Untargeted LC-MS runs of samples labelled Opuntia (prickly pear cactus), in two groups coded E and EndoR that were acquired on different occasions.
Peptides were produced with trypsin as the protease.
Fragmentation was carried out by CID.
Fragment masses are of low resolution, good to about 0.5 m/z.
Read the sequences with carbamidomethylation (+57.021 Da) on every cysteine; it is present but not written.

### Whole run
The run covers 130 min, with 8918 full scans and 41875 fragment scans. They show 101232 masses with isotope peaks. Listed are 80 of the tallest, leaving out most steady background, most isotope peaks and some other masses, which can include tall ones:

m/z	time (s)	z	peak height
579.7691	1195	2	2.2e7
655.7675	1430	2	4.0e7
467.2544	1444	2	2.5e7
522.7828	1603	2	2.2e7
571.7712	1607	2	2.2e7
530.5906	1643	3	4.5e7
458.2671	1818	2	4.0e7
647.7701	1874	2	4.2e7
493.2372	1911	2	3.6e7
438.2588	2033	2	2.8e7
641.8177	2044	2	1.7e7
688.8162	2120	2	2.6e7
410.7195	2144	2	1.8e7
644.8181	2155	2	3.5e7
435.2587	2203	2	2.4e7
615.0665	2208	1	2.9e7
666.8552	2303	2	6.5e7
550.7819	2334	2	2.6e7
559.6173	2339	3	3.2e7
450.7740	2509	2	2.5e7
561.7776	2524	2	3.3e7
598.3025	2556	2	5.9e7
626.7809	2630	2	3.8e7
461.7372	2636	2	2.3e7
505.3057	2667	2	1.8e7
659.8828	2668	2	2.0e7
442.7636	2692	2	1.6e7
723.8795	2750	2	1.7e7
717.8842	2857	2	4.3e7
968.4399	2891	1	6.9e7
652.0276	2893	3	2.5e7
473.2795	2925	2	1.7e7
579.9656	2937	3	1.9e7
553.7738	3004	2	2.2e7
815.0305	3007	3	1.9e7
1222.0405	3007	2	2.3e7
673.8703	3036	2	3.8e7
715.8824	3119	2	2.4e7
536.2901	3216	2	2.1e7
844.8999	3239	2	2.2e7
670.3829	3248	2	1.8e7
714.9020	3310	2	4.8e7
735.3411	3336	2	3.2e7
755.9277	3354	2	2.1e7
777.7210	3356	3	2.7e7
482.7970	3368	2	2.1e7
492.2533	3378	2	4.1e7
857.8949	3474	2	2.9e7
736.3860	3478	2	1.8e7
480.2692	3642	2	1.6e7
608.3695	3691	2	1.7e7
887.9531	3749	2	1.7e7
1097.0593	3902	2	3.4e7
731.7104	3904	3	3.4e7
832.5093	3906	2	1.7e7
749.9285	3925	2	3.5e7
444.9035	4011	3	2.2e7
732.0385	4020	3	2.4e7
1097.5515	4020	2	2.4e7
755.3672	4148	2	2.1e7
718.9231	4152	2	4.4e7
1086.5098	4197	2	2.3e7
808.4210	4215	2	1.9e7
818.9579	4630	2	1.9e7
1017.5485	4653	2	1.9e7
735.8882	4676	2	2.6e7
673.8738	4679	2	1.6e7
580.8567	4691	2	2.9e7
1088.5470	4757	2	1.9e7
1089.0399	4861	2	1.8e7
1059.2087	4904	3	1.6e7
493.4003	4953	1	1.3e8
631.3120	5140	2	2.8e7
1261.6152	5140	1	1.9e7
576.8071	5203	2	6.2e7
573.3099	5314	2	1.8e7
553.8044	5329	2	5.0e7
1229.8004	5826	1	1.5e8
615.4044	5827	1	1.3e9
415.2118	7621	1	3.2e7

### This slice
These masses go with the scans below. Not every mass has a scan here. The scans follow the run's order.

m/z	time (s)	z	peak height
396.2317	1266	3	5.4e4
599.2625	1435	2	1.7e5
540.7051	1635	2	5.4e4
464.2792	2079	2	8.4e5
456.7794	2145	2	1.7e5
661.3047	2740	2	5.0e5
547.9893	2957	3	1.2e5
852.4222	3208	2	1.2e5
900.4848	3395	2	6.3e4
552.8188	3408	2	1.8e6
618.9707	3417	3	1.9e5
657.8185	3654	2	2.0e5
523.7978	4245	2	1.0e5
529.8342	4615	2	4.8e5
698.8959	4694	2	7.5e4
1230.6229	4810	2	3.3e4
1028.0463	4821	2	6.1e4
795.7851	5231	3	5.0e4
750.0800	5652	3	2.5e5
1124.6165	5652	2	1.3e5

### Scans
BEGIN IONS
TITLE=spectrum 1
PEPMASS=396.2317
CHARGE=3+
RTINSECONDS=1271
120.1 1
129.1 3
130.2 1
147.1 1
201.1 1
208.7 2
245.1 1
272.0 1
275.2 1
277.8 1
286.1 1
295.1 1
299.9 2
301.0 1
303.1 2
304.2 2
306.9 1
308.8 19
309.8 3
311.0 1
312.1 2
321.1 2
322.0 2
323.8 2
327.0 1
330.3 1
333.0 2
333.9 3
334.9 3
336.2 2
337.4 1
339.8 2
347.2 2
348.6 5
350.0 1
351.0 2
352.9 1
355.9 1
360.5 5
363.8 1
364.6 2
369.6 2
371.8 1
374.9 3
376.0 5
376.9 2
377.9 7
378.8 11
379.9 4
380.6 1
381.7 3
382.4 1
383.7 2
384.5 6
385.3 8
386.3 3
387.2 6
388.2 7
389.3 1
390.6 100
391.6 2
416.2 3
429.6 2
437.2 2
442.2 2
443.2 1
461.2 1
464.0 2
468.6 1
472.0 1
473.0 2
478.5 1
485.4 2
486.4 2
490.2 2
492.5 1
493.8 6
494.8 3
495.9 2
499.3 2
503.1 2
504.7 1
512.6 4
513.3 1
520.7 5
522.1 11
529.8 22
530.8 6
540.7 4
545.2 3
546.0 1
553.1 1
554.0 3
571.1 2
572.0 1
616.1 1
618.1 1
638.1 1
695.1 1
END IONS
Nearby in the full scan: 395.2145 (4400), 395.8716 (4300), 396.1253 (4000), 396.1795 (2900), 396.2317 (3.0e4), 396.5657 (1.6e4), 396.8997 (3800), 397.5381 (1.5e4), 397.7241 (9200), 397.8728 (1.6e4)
Explained peaks: 416.2 (y3+ +LRK) | 308.8 (y5++ +AE) | 529.8 (y9++) | 129.1 (y1-H2O+) | 390.6 (prec-H2O+++)
Putative peptide: KAEIEAELRK
Estimated confidence: highly likely

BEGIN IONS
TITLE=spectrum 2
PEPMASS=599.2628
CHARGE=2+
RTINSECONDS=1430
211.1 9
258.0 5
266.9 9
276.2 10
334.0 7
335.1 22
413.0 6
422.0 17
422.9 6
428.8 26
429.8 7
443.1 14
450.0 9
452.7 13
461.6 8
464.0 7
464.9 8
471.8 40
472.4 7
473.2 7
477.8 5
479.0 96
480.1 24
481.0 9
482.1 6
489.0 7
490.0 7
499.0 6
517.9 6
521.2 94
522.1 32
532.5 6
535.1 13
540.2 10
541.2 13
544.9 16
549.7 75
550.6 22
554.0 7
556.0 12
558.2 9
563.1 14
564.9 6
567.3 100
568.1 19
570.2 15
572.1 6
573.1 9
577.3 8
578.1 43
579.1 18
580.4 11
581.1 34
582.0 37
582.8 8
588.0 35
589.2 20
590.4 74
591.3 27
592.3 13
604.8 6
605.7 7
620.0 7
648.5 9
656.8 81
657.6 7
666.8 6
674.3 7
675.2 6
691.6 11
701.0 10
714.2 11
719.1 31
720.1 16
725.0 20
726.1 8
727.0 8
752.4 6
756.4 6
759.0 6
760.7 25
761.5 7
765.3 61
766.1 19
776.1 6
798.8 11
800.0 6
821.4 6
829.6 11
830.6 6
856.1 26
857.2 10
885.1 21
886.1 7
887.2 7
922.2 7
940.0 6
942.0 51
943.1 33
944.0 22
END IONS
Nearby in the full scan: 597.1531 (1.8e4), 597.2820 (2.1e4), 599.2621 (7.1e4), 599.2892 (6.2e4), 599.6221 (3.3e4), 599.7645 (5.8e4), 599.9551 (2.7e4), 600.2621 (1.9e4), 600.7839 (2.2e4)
Explained peaks: 335.1 (y2+ +CR) | 422.0 (y3+ +S) | 479.0 (y4+ +G) | 578.1 (y5+ +V) | 725.0 (y6+ +M[+15.9949]) | 885.1 (y7+ +C) | 443.1 (y7++) | 942.0 (y8+ +G) | 471.8 (y8++) | 521.2 (y9++ +V) | 549.7 (y10++ +G) | 473.2 (b5+) | 620.0 (b6+ +M[+15.9949]) | 719.1 (b7+ +V) | 776.1 (b8+ +G) | 590.4 (prec-H2O++) | 422.9 (y3+ iso1) | 480.1 (y4+ iso1) | 579.1 (y5+ iso1) | 720.1 (b7+ iso1) | 726.1 (y6+ iso1) | 886.1 (y7+ iso1) | 943.1 (y8+ iso1)
Putative peptide: VGVGCM[+15.9949]VGSCR
Estimated confidence: almost certain

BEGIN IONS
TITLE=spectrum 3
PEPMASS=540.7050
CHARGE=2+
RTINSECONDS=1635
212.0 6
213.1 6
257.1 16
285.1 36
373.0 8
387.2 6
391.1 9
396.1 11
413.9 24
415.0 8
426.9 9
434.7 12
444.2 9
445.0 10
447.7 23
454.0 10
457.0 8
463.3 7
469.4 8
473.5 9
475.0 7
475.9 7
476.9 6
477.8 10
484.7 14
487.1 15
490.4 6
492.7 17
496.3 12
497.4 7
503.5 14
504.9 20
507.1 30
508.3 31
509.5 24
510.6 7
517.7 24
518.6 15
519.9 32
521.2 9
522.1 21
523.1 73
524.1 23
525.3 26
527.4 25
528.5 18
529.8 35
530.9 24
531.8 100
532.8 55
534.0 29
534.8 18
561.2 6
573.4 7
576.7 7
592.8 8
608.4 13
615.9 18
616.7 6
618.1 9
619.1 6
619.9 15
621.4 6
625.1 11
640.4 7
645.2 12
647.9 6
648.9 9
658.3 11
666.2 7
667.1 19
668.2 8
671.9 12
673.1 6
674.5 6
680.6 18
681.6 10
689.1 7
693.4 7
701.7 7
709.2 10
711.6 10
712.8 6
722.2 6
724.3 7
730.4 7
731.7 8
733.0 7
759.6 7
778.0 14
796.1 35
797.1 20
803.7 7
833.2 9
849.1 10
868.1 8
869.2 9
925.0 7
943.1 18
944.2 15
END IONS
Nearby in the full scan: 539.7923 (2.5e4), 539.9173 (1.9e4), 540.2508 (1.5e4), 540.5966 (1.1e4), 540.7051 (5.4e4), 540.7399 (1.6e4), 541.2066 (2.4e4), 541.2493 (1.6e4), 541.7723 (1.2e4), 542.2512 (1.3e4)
Explained peaks: 213.1 (y2+ +GH) | 373.0 (y3+ +C) | 667.1 (y5+ +MY) | 796.1 (y6+ +E) | 943.1 (y7+ +F) | 285.1 (b2+ +HF) | 413.9 (b3+ +E) | 868.1 (b6+ +MYC) | 396.1 (b3-H2O+) | 257.1 (a2+) | 531.8 (prec-H2O++) | 415.0 (b3+ iso1) | 668.2 (y5+ iso1) | 797.1 (y6+ iso1)
Putative peptide: HFEMYCGH
Estimated confidence: highly likely

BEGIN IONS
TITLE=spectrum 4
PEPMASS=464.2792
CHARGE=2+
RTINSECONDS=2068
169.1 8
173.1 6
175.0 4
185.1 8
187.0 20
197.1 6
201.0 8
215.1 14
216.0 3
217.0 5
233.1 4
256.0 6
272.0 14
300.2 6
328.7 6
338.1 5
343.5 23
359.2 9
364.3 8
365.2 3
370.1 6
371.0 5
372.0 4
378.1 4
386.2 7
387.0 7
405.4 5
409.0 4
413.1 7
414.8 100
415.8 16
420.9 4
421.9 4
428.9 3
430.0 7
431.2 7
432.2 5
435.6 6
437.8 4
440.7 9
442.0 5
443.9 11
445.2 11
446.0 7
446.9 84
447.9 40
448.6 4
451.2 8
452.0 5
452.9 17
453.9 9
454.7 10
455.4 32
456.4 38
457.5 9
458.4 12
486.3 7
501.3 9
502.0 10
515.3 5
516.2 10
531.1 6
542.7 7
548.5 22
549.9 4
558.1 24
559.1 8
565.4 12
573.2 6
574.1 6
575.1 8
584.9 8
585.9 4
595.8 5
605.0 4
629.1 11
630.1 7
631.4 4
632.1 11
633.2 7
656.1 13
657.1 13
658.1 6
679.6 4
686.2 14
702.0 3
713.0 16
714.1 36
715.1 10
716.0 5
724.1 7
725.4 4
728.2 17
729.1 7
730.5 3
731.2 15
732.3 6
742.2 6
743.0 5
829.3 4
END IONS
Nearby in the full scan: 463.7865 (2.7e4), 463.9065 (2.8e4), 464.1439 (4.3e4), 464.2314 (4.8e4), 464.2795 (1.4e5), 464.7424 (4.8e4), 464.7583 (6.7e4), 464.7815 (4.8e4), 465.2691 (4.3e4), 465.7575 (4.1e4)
Explained peaks: none made
Putative peptide: no reliable match

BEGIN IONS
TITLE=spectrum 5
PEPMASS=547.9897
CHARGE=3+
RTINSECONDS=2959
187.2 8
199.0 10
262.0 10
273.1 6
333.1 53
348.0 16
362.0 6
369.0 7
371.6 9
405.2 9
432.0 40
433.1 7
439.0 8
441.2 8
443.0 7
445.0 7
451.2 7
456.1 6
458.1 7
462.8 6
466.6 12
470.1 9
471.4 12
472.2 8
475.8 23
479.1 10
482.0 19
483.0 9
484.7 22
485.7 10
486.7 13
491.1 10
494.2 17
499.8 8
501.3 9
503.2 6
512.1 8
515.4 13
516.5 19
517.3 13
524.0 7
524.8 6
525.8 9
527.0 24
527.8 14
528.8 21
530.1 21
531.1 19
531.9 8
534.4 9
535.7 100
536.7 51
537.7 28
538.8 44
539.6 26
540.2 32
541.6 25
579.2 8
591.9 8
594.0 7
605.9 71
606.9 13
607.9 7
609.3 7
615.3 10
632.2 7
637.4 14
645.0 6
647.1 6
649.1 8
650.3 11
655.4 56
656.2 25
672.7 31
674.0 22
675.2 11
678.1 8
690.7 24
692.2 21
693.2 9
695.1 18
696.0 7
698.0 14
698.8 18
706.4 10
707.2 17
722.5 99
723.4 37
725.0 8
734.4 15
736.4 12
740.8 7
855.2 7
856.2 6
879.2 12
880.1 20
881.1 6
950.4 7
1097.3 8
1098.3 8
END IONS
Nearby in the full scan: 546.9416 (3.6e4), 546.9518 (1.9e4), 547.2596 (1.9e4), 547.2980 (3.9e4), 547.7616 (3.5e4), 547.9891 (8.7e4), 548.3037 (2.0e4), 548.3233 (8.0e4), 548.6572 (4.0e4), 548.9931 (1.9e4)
Explained peaks: 262.0 (y2+ +SR) | 333.1 (y3+ +A) | 432.0 (y4+ +V) | 273.1 (y5++ +I) | 458.1 (y8++ +KLE) | 637.4 (y12++) | 672.7 (y13++ +A) | 722.5 (y14++ +V) | 482.0 (y14+++) | 199.0 (b2+ +VV) | 369.0 (b4+ +VA) | 456.1 (b5+ +S) | 855.2 (b9+) | 484.7 (b10++ +L) | 1097.3 (b11+ +E) | 605.9 (b12++ +I) | 655.4 (b13++ +V) | 690.7 (b14++ +A) | 734.4 (b15++ +S) | 950.4 (b10-H2O+) | 540.2 (b11-H2O++) | 433.1 (y4+ iso1)
Putative peptide: VVVASVGDKLEIVASR
Estimated confidence: almost certain

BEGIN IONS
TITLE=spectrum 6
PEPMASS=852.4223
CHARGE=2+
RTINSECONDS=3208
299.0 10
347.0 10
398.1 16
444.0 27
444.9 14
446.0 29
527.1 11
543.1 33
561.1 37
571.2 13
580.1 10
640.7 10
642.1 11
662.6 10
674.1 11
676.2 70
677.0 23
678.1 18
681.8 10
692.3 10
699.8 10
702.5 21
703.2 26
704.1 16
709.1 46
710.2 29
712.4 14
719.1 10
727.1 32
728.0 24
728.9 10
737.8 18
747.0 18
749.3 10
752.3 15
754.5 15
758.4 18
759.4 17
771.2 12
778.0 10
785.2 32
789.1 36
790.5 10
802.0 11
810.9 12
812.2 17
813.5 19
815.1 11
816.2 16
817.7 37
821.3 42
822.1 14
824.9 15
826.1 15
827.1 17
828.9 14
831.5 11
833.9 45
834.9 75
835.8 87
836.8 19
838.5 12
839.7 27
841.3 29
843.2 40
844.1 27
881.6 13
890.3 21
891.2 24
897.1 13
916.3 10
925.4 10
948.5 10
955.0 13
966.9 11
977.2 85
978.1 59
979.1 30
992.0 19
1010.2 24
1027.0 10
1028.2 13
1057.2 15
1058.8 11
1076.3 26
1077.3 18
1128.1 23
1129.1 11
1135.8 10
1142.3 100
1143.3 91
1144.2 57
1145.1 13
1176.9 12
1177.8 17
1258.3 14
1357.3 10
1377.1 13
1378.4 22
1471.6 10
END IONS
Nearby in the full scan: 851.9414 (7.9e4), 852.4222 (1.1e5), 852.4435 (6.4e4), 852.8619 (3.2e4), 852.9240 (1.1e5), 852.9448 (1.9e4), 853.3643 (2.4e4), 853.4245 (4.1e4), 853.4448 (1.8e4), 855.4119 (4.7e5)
Explained peaks: 347.0 (y3+ +LSK) | 446.0 (y4+ +V) | 561.1 (y5+ +D) | 676.2 (y6+ +N[+0.9840]) | 789.1 (y7+ +L) | 890.3 (y8+ +T) | 977.2 (y9+ +S) | 1076.3 (y10+ +V) | 398.1 (b3+ +YYA) | 527.1 (b4+ +E) | 727.1 (b6+ +TV) | 1028.2 (b9+ +STL) | 1258.3 (b11+ +N[+0.9840]D) | 1357.3 (b12+ +V) | 543.1 (y5-H2O+) | 709.1 (b6-H2O+) | 897.1 (b8-H2O+) | 843.2 (prec-H2O++) | 677.0 (y6+ iso1) | 978.1 (y9+ iso1) | 1077.3 (y10+ iso1)
Putative peptide: YYAETVSTLN[+0.9840]DVLSK
Estimated confidence: almost certain

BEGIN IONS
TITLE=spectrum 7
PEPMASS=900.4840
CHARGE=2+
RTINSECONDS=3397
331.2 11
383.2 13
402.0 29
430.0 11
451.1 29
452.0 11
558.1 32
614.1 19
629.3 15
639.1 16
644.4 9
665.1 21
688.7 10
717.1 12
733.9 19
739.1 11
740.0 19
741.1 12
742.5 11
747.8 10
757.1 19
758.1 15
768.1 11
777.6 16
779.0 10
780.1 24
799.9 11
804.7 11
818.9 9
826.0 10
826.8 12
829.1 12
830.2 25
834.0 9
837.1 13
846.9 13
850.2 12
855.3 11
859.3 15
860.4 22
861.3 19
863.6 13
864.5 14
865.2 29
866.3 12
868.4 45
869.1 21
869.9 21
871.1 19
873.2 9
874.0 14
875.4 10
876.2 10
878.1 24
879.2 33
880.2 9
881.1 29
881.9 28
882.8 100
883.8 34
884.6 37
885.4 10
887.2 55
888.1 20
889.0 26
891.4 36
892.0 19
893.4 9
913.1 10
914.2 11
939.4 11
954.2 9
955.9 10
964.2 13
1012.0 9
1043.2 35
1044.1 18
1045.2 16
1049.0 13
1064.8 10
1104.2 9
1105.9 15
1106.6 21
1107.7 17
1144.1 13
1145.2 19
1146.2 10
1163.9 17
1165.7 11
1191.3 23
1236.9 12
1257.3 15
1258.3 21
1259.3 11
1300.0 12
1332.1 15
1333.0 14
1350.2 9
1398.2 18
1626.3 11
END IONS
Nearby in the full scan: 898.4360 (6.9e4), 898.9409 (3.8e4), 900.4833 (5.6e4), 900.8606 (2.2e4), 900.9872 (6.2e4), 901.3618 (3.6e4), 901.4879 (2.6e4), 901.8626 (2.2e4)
Explained peaks: 558.1 (y6+) | 830.2 (y9+ +NSA) | 887.2 (y10+ +G) | 1043.2 (y12+ +GV) | 799.9 (y17++) | 430.0 (b4+) | 757.1 (b7+ +ILT) | 639.1 (b6-NH3+) | 739.1 (b7-H2O+) | 402.0 (y4+ or a4+) | 629.3 (y7+ or y14++) | 891.4 (prec-H2O++) | 888.1 (y10+ iso1) | 1044.1 (y12+ iso1)
Putative peptide: NSDLILTGVGNSAGVAGVR
Estimated confidence: almost certain

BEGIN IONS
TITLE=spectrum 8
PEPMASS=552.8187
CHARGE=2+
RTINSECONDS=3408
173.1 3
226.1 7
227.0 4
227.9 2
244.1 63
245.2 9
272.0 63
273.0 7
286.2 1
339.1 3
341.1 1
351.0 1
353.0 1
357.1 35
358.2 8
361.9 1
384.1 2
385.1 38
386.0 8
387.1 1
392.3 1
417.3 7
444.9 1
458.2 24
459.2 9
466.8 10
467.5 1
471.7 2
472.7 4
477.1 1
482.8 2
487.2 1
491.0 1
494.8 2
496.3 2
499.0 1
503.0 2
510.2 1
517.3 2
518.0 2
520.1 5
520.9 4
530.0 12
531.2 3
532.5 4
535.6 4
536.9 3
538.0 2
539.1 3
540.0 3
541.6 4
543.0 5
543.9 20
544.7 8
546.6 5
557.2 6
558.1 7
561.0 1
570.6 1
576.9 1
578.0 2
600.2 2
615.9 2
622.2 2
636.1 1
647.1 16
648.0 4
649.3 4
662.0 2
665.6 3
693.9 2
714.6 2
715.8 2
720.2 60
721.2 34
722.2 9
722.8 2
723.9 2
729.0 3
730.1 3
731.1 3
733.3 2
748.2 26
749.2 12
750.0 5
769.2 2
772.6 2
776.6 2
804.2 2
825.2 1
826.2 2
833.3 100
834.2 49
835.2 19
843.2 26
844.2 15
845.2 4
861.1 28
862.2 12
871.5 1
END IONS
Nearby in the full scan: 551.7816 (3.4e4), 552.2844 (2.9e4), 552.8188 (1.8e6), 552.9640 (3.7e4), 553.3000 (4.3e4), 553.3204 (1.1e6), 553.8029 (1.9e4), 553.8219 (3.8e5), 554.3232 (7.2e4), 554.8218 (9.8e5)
Explained peaks: 244.1 (y2+ +PK) | 357.1 (y3+ +I) | 458.2 (y4+ +T) | 557.2 (y5+ +V) | 720.2 (y6+ +Y) | 833.3 (y7+ +L) | 466.8 (y8++ +V) | 272.0 (b3+ +DGV) | 385.1 (b4+ +L) | 647.1 (b6+ +YV) | 748.2 (b7+ +T) | 226.1 (y2-H2O+) | 339.1 (y3-H2O+) | 539.1 (y5-H2O+) | 520.1 (a5+) | 543.9 (prec-H2O++) | 358.2 (y3+ iso1) | 386.0 (b4+ iso1) | 459.2 (y4+ iso1) | 648.0 (b6+ iso1) | 721.2 (y6+ iso1) | 749.2 (b7+ iso1) | 834.2 (y7+ iso1)
Putative peptide: DGVLYVTIPK
Estimated confidence: almost certain

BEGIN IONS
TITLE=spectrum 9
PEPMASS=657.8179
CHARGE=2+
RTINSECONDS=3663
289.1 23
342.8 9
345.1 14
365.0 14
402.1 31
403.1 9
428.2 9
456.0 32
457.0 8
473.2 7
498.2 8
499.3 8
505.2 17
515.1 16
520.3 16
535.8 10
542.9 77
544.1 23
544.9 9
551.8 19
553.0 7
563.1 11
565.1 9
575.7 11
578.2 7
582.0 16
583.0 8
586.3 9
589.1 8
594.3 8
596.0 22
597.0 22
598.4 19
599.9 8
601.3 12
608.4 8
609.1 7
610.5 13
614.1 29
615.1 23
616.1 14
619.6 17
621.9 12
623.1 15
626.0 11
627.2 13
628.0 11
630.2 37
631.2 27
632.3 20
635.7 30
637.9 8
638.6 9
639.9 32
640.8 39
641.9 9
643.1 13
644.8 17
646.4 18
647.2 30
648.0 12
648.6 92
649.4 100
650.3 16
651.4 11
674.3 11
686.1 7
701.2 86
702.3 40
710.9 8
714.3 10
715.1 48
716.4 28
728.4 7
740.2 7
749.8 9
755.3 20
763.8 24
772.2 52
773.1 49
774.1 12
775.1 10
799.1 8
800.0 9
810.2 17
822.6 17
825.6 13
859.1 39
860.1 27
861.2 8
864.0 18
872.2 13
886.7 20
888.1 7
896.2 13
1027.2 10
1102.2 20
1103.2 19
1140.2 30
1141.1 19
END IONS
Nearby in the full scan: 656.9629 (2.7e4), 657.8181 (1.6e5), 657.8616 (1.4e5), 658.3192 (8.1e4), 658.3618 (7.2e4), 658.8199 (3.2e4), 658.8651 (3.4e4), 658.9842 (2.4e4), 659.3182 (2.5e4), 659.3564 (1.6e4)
Explained peaks: 456.0 (y4+) | 542.9 (y5+ +S) | 701.2 (y7+ +SA) | 772.2 (b8+) | 859.1 (b9+ +S) | 1140.2 (b12+ +PSP) | 799.1 (y8-NH3+) | 596.0 (b6-H2O+ or y6-H2O+) | 597.0 (b6-NH3+ or y6-NH3+) | 614.1 (y6+ or b6+) | 648.6 (prec-H2O++) | 649.4 (prec-NH3++) | 457.0 (y4+ iso1) | 544.1 (y5+ iso1) | 702.3 (y7+ iso1) | 860.1 (b9+ iso1) | 1141.1 (b12+ iso1)
Putative peptide: KDSPADSASPSPR
Estimated confidence: highly likely

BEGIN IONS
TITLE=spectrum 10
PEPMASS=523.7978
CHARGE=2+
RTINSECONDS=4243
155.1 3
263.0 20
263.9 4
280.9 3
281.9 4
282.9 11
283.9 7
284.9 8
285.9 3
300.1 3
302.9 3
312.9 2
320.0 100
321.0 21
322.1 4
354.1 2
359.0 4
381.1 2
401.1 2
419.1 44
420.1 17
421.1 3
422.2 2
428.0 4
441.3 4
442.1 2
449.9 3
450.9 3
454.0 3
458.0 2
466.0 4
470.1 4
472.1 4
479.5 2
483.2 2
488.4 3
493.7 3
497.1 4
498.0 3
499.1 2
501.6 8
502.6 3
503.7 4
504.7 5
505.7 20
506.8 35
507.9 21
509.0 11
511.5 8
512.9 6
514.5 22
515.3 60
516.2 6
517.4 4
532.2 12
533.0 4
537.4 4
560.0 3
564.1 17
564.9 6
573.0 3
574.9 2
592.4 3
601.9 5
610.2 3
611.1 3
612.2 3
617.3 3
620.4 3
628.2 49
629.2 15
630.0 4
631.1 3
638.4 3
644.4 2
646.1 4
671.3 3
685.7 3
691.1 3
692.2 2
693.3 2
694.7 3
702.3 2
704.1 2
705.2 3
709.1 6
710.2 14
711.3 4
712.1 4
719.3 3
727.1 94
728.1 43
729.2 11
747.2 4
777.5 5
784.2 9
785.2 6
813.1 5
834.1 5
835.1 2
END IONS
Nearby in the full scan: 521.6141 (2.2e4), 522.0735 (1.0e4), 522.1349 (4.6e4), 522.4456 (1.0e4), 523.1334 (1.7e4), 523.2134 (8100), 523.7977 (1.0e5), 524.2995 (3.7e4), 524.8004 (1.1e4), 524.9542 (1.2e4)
Explained peaks: 263.0 (y2+ +PF) | 320.0 (y3+ +G) | 419.1 (y4+ +V) | 532.2 (y5+ +L) | 300.1 (b3+ +VLS) | 628.2 (b6+ +TNL) | 784.2 (b8+ +VG) | 610.2 (b6-H2O+) | 710.2 (b7-NH3+) | 514.5 (prec-H2O++) | 420.1 (y4+ iso1) | 533.0 (y5+ iso1) | 711.3 (b7-NH3+ iso1)
Putative peptide: VLSTNLVGPF
Estimated confidence: almost certain

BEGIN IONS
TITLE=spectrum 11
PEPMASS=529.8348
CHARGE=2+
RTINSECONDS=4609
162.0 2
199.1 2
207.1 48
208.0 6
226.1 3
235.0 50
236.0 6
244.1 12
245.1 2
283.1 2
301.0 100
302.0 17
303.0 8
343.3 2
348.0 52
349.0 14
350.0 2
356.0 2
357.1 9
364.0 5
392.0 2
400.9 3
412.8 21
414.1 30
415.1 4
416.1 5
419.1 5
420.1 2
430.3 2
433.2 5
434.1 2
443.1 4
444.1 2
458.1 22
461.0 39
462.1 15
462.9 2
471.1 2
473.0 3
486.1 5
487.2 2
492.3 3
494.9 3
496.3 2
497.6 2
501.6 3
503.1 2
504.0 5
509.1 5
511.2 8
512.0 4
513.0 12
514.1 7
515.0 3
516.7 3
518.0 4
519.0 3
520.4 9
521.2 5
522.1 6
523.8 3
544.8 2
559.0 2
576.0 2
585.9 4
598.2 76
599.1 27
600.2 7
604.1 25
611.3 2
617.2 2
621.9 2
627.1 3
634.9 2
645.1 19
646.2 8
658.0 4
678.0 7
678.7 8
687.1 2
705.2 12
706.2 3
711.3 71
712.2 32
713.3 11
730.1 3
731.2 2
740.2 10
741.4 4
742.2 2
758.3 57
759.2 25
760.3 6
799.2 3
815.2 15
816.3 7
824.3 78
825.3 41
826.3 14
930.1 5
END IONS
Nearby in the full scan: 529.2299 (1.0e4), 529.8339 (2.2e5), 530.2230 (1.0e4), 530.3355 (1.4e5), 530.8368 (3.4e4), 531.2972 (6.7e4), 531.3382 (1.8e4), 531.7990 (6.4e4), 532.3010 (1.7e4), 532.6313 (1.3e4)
Explained peaks: 244.1 (y2+ +PK) | 301.0 (y3+ +G) | 414.1 (y4+ +L) | 598.2 (y6+ +AL) | 711.3 (y7+ +L) | 824.3 (y8+ +L) | 412.8 (y8++) | 235.0 (b2+ +SF) | 348.0 (b3+ +L) | 461.0 (b4+ +L) | 645.1 (b6+ +AL) | 758.3 (b7+ +L) | 815.2 (b8+ +G) | 443.1 (b4-H2O+) | 740.2 (b7-H2O+) | 415.1 (y4+ iso1) | 462.1 (b4+ iso1) | 599.1 (y6+ iso1) | 646.2 (b6+ iso1) | 712.2 (y7+ iso1) | 741.4 (b7-H2O+ iso1) | 759.2 (b7+ iso1) | 816.3 (b8+ iso1) | 825.3 (y8+ iso1)
Putative peptide: SFLLALLGPK
Estimated confidence: almost certain

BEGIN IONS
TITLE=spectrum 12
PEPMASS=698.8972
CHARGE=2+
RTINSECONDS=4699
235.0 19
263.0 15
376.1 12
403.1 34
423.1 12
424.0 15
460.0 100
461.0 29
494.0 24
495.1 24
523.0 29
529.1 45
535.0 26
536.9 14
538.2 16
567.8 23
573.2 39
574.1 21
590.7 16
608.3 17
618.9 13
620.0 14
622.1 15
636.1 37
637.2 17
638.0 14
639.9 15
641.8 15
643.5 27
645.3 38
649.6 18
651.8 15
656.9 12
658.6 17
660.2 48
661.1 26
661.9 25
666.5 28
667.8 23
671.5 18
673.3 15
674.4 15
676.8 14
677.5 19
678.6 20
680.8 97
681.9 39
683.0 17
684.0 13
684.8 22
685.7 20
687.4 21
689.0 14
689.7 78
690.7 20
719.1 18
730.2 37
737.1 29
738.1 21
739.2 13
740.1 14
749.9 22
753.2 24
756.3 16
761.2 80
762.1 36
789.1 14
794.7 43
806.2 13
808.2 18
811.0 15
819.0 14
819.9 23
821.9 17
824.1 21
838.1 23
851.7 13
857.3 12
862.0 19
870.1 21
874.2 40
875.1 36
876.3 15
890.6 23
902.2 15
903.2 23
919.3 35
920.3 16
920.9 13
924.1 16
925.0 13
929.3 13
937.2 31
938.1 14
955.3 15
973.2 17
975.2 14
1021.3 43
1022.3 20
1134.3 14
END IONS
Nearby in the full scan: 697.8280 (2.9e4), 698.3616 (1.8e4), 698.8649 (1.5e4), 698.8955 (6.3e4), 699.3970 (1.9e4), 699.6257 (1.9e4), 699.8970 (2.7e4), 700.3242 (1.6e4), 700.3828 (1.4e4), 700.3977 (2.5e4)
Explained peaks: 403.1 (y3+ +IDR) | 460.0 (y4+ +G) | 573.2 (y5+ +L) | 660.2 (y6+ +S) | 761.2 (y7+ +T) | 874.2 (y8+ +L) | 1021.3 (y9+ +F) | 1134.3 (y10+ +L) | 567.8 (y10++) | 263.0 (b2+ +VY) | 376.1 (b3+ +L) | 523.0 (b4+ +F) | 636.1 (b5+ +L) | 737.1 (b6+ +T) | 824.1 (b7+ +S) | 937.2 (b8+ +L) | 806.2 (b7-H2O+) | 919.3 (b8-H2O+) | 235.0 (a2+) | 495.1 (a4+) | 689.7 (prec-H2O++) | 461.0 (y4+ iso1) | 637.2 (b5+ iso1) | 661.1 (y6+ iso1) | 762.1 (y7+ iso1) | 920.3 (b8-H2O+ iso1) | 938.1 (b8+ iso1) | 1022.3 (y9+ iso1)
Putative peptide: VYLFLTSLGIDR
Estimated confidence: almost certain

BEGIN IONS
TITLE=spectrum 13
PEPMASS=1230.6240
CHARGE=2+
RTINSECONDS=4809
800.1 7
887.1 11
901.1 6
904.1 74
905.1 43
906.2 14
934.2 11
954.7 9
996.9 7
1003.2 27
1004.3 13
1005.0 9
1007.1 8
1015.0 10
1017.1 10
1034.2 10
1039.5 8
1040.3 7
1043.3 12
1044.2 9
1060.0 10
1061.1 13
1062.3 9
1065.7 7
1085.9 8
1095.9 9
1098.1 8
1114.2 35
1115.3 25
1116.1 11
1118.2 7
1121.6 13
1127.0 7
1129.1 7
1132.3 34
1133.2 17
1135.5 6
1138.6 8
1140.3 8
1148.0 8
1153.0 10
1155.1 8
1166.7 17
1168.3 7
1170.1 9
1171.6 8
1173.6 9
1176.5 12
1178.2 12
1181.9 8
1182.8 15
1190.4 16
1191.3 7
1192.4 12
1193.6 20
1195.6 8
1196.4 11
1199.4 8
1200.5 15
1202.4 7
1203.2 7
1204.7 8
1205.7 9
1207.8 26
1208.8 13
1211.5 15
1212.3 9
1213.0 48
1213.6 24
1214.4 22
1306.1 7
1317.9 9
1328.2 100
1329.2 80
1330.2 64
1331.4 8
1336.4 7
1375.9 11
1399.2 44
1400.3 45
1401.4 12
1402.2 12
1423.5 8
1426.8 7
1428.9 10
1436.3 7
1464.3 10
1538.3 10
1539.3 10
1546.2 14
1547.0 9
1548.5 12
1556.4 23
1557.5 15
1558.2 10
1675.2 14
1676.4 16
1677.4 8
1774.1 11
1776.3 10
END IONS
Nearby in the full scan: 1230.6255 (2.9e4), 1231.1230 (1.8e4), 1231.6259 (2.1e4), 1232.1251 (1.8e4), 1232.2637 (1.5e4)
Explained peaks: none made
Putative peptide: no reliable match

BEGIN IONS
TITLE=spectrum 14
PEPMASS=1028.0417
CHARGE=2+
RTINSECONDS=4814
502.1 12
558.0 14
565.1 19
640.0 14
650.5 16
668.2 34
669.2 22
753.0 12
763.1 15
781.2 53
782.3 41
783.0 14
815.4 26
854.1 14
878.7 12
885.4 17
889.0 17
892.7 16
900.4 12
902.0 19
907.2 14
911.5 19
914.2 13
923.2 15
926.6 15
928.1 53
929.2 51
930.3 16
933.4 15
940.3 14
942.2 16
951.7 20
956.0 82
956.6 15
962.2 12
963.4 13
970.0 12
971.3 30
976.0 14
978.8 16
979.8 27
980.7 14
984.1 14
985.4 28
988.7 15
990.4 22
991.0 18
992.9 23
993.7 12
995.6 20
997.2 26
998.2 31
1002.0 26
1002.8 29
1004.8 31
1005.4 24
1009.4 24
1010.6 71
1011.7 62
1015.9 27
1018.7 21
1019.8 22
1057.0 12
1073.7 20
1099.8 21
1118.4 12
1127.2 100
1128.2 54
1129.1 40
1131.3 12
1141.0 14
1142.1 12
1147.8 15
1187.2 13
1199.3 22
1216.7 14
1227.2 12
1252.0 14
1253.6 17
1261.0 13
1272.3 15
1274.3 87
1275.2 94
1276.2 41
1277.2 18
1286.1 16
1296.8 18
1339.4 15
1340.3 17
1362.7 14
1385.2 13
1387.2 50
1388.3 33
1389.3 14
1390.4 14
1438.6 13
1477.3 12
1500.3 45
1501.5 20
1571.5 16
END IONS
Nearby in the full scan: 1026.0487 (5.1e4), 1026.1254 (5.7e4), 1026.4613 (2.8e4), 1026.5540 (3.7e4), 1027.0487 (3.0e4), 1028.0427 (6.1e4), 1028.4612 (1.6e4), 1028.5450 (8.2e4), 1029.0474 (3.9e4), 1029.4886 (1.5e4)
Explained peaks: 1127.2 (y11+) | 1274.3 (y12+ +F) | 1387.2 (y13+ +I) | 1571.5 (y15+ +AI) | 668.2 (b7+) | 781.2 (b8+ +I) | 928.1 (b9+ +F) | 1339.4 (b14+) | 763.1 (b8-H2O+) | 640.0 (a7+) | 1018.7 (prec-H2O++) | 1128.2 (y11+ iso1) | 1388.3 (y13+ iso1)
Putative peptide: SPEGIAIIFPAAGDEAIDLR
Estimated confidence: highly likely

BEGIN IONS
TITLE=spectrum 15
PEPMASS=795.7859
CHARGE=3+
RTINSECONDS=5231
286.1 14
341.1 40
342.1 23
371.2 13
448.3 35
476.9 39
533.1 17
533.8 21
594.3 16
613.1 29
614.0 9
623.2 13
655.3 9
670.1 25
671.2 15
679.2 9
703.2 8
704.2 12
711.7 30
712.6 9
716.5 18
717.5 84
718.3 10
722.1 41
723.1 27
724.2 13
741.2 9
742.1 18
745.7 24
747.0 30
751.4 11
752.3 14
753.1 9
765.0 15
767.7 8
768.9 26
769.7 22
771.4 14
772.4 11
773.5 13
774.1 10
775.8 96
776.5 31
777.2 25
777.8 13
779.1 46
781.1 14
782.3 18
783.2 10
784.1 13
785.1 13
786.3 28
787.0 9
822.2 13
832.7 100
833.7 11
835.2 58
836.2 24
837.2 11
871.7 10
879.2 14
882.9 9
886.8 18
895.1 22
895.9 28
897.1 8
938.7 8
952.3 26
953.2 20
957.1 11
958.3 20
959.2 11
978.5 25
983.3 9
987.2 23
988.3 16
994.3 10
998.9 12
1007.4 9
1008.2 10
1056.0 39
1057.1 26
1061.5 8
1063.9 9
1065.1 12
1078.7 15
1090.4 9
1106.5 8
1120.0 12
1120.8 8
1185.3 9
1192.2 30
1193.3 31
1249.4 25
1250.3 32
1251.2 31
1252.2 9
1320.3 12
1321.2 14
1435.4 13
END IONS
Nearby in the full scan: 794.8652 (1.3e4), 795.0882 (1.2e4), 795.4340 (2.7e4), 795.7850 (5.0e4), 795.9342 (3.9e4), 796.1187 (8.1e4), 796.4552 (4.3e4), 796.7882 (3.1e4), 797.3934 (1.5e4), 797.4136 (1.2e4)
Explained peaks: 613.1 (y5+) | 670.1 (y6+ +G) | 895.1 (y8+ +PQ) | 448.3 (y8++) | 952.3 (y9+ +G) | 1193.3 (y11+ +QL) | 711.7 (y13++ +LD) | 775.8 (y14++ +E) | 832.7 (y15++ +I) | 987.2 (y18++ +PLV) | 623.2 (b6+) | 722.1 (b7+ +V) | 835.2 (b8+ +I) | 717.5 (b13++) | 745.7 (b14++ +G) | 886.8 (b17++ +PQG) | 1056.0 (b20++ +PQL) | 1120.0 (b21++ +Q) | 704.2 (b7-H2O+) | 614.0 (y5+ iso1) | 836.2 (b8+ iso1) | 953.2 (y9+ iso1)
Putative peptide: LGLEPLVIELDQLGPQGPQLQK
Estimated confidence: almost certain

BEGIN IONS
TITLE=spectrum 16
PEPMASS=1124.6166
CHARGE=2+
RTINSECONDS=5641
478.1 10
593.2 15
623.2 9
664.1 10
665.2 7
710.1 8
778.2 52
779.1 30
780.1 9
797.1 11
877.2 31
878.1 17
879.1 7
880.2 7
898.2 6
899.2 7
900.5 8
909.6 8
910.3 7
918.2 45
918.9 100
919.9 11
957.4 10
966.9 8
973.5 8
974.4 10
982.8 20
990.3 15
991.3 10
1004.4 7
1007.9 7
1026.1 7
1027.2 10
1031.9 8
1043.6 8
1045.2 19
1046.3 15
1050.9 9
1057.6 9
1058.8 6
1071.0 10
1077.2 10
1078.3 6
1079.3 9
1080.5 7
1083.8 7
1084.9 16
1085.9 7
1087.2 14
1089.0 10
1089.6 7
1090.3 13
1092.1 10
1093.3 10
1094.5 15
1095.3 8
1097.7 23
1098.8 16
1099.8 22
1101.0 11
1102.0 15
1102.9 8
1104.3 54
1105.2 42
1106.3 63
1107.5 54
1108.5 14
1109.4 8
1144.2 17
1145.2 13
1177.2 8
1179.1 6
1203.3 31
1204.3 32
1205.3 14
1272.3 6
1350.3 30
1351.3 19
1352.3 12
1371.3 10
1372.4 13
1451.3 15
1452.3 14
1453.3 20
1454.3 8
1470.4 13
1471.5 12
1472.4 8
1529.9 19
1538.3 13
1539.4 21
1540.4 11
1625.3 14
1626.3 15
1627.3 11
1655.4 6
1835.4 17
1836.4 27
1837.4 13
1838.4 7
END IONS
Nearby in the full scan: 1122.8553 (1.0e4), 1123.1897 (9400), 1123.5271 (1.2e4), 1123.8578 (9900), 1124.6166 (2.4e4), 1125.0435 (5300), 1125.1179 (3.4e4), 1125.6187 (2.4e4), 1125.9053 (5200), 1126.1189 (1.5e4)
Explained peaks: 478.1 (y4+) | 664.1 (y6+ +AD) | 778.2 (y7+ +N) | 877.2 (y8+ +V) | 990.3 (y9+ +L) | 1104.3 (y10+ +N) | 1203.3 (y11+ +V) | 1350.3 (y12+ +F) | 1451.3 (y13+ +T) | 918.9 (y17++) | 982.8 (y18++ +E) | 623.2 (b6+) | 710.1 (b7+ +S) | 797.1 (b8+ +S) | 898.2 (b9+ +T) | 1045.2 (b10+ +F) | 1144.2 (b11+ +V) | 1371.3 (b13+ +NL) | 1470.4 (b14+ +V) | 1027.2 (b10-H2O+) | 593.2 (y5+ or y11-H2O++) | 779.1 (y7+ iso1) | 878.1 (y8+ iso1) | 991.3 (y9+ iso1) | 1046.3 (b10+ iso1) | 1105.2 (y10+ iso1) | 1145.2 (b11+ iso1) | 1351.3 (y12+ iso1) | 1452.3 (y13+ iso1) | 1471.5 (b14+ iso1)
Putative peptide: GLIEPISSTFVNLVNADFIAK
Estimated confidence: almost certain

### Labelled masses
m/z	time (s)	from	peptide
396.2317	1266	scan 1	KAEIEAELRK
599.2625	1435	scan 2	VGVGCM[+15.9949]VGSCR
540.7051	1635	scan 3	HFEMYCGH
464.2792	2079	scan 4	unknown
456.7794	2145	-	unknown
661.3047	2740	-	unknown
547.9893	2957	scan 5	VVVASVGDKLEIVASR
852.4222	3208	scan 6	YYAETVSTLN[+0.9840]DVLSK
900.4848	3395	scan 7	NSDLILTGVGNSAGVAGVR
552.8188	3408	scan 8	DGVLYVTIPK
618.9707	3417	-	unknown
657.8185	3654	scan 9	KDSPADSASPSPR
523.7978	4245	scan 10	VLSTNLVGPF
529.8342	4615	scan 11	SFLLALLGPK
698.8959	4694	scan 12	VYLFLTSLGIDR
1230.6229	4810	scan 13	unknown
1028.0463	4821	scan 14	SPEGIAIIFPAAGDEAIDLR
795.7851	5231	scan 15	LGLEPLVIELDQLGPQGPQLQK
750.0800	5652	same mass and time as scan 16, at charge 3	GLIEPISSTFVNLVNADFIAK
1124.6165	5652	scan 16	GLIEPISSTFVNLVNADFIAK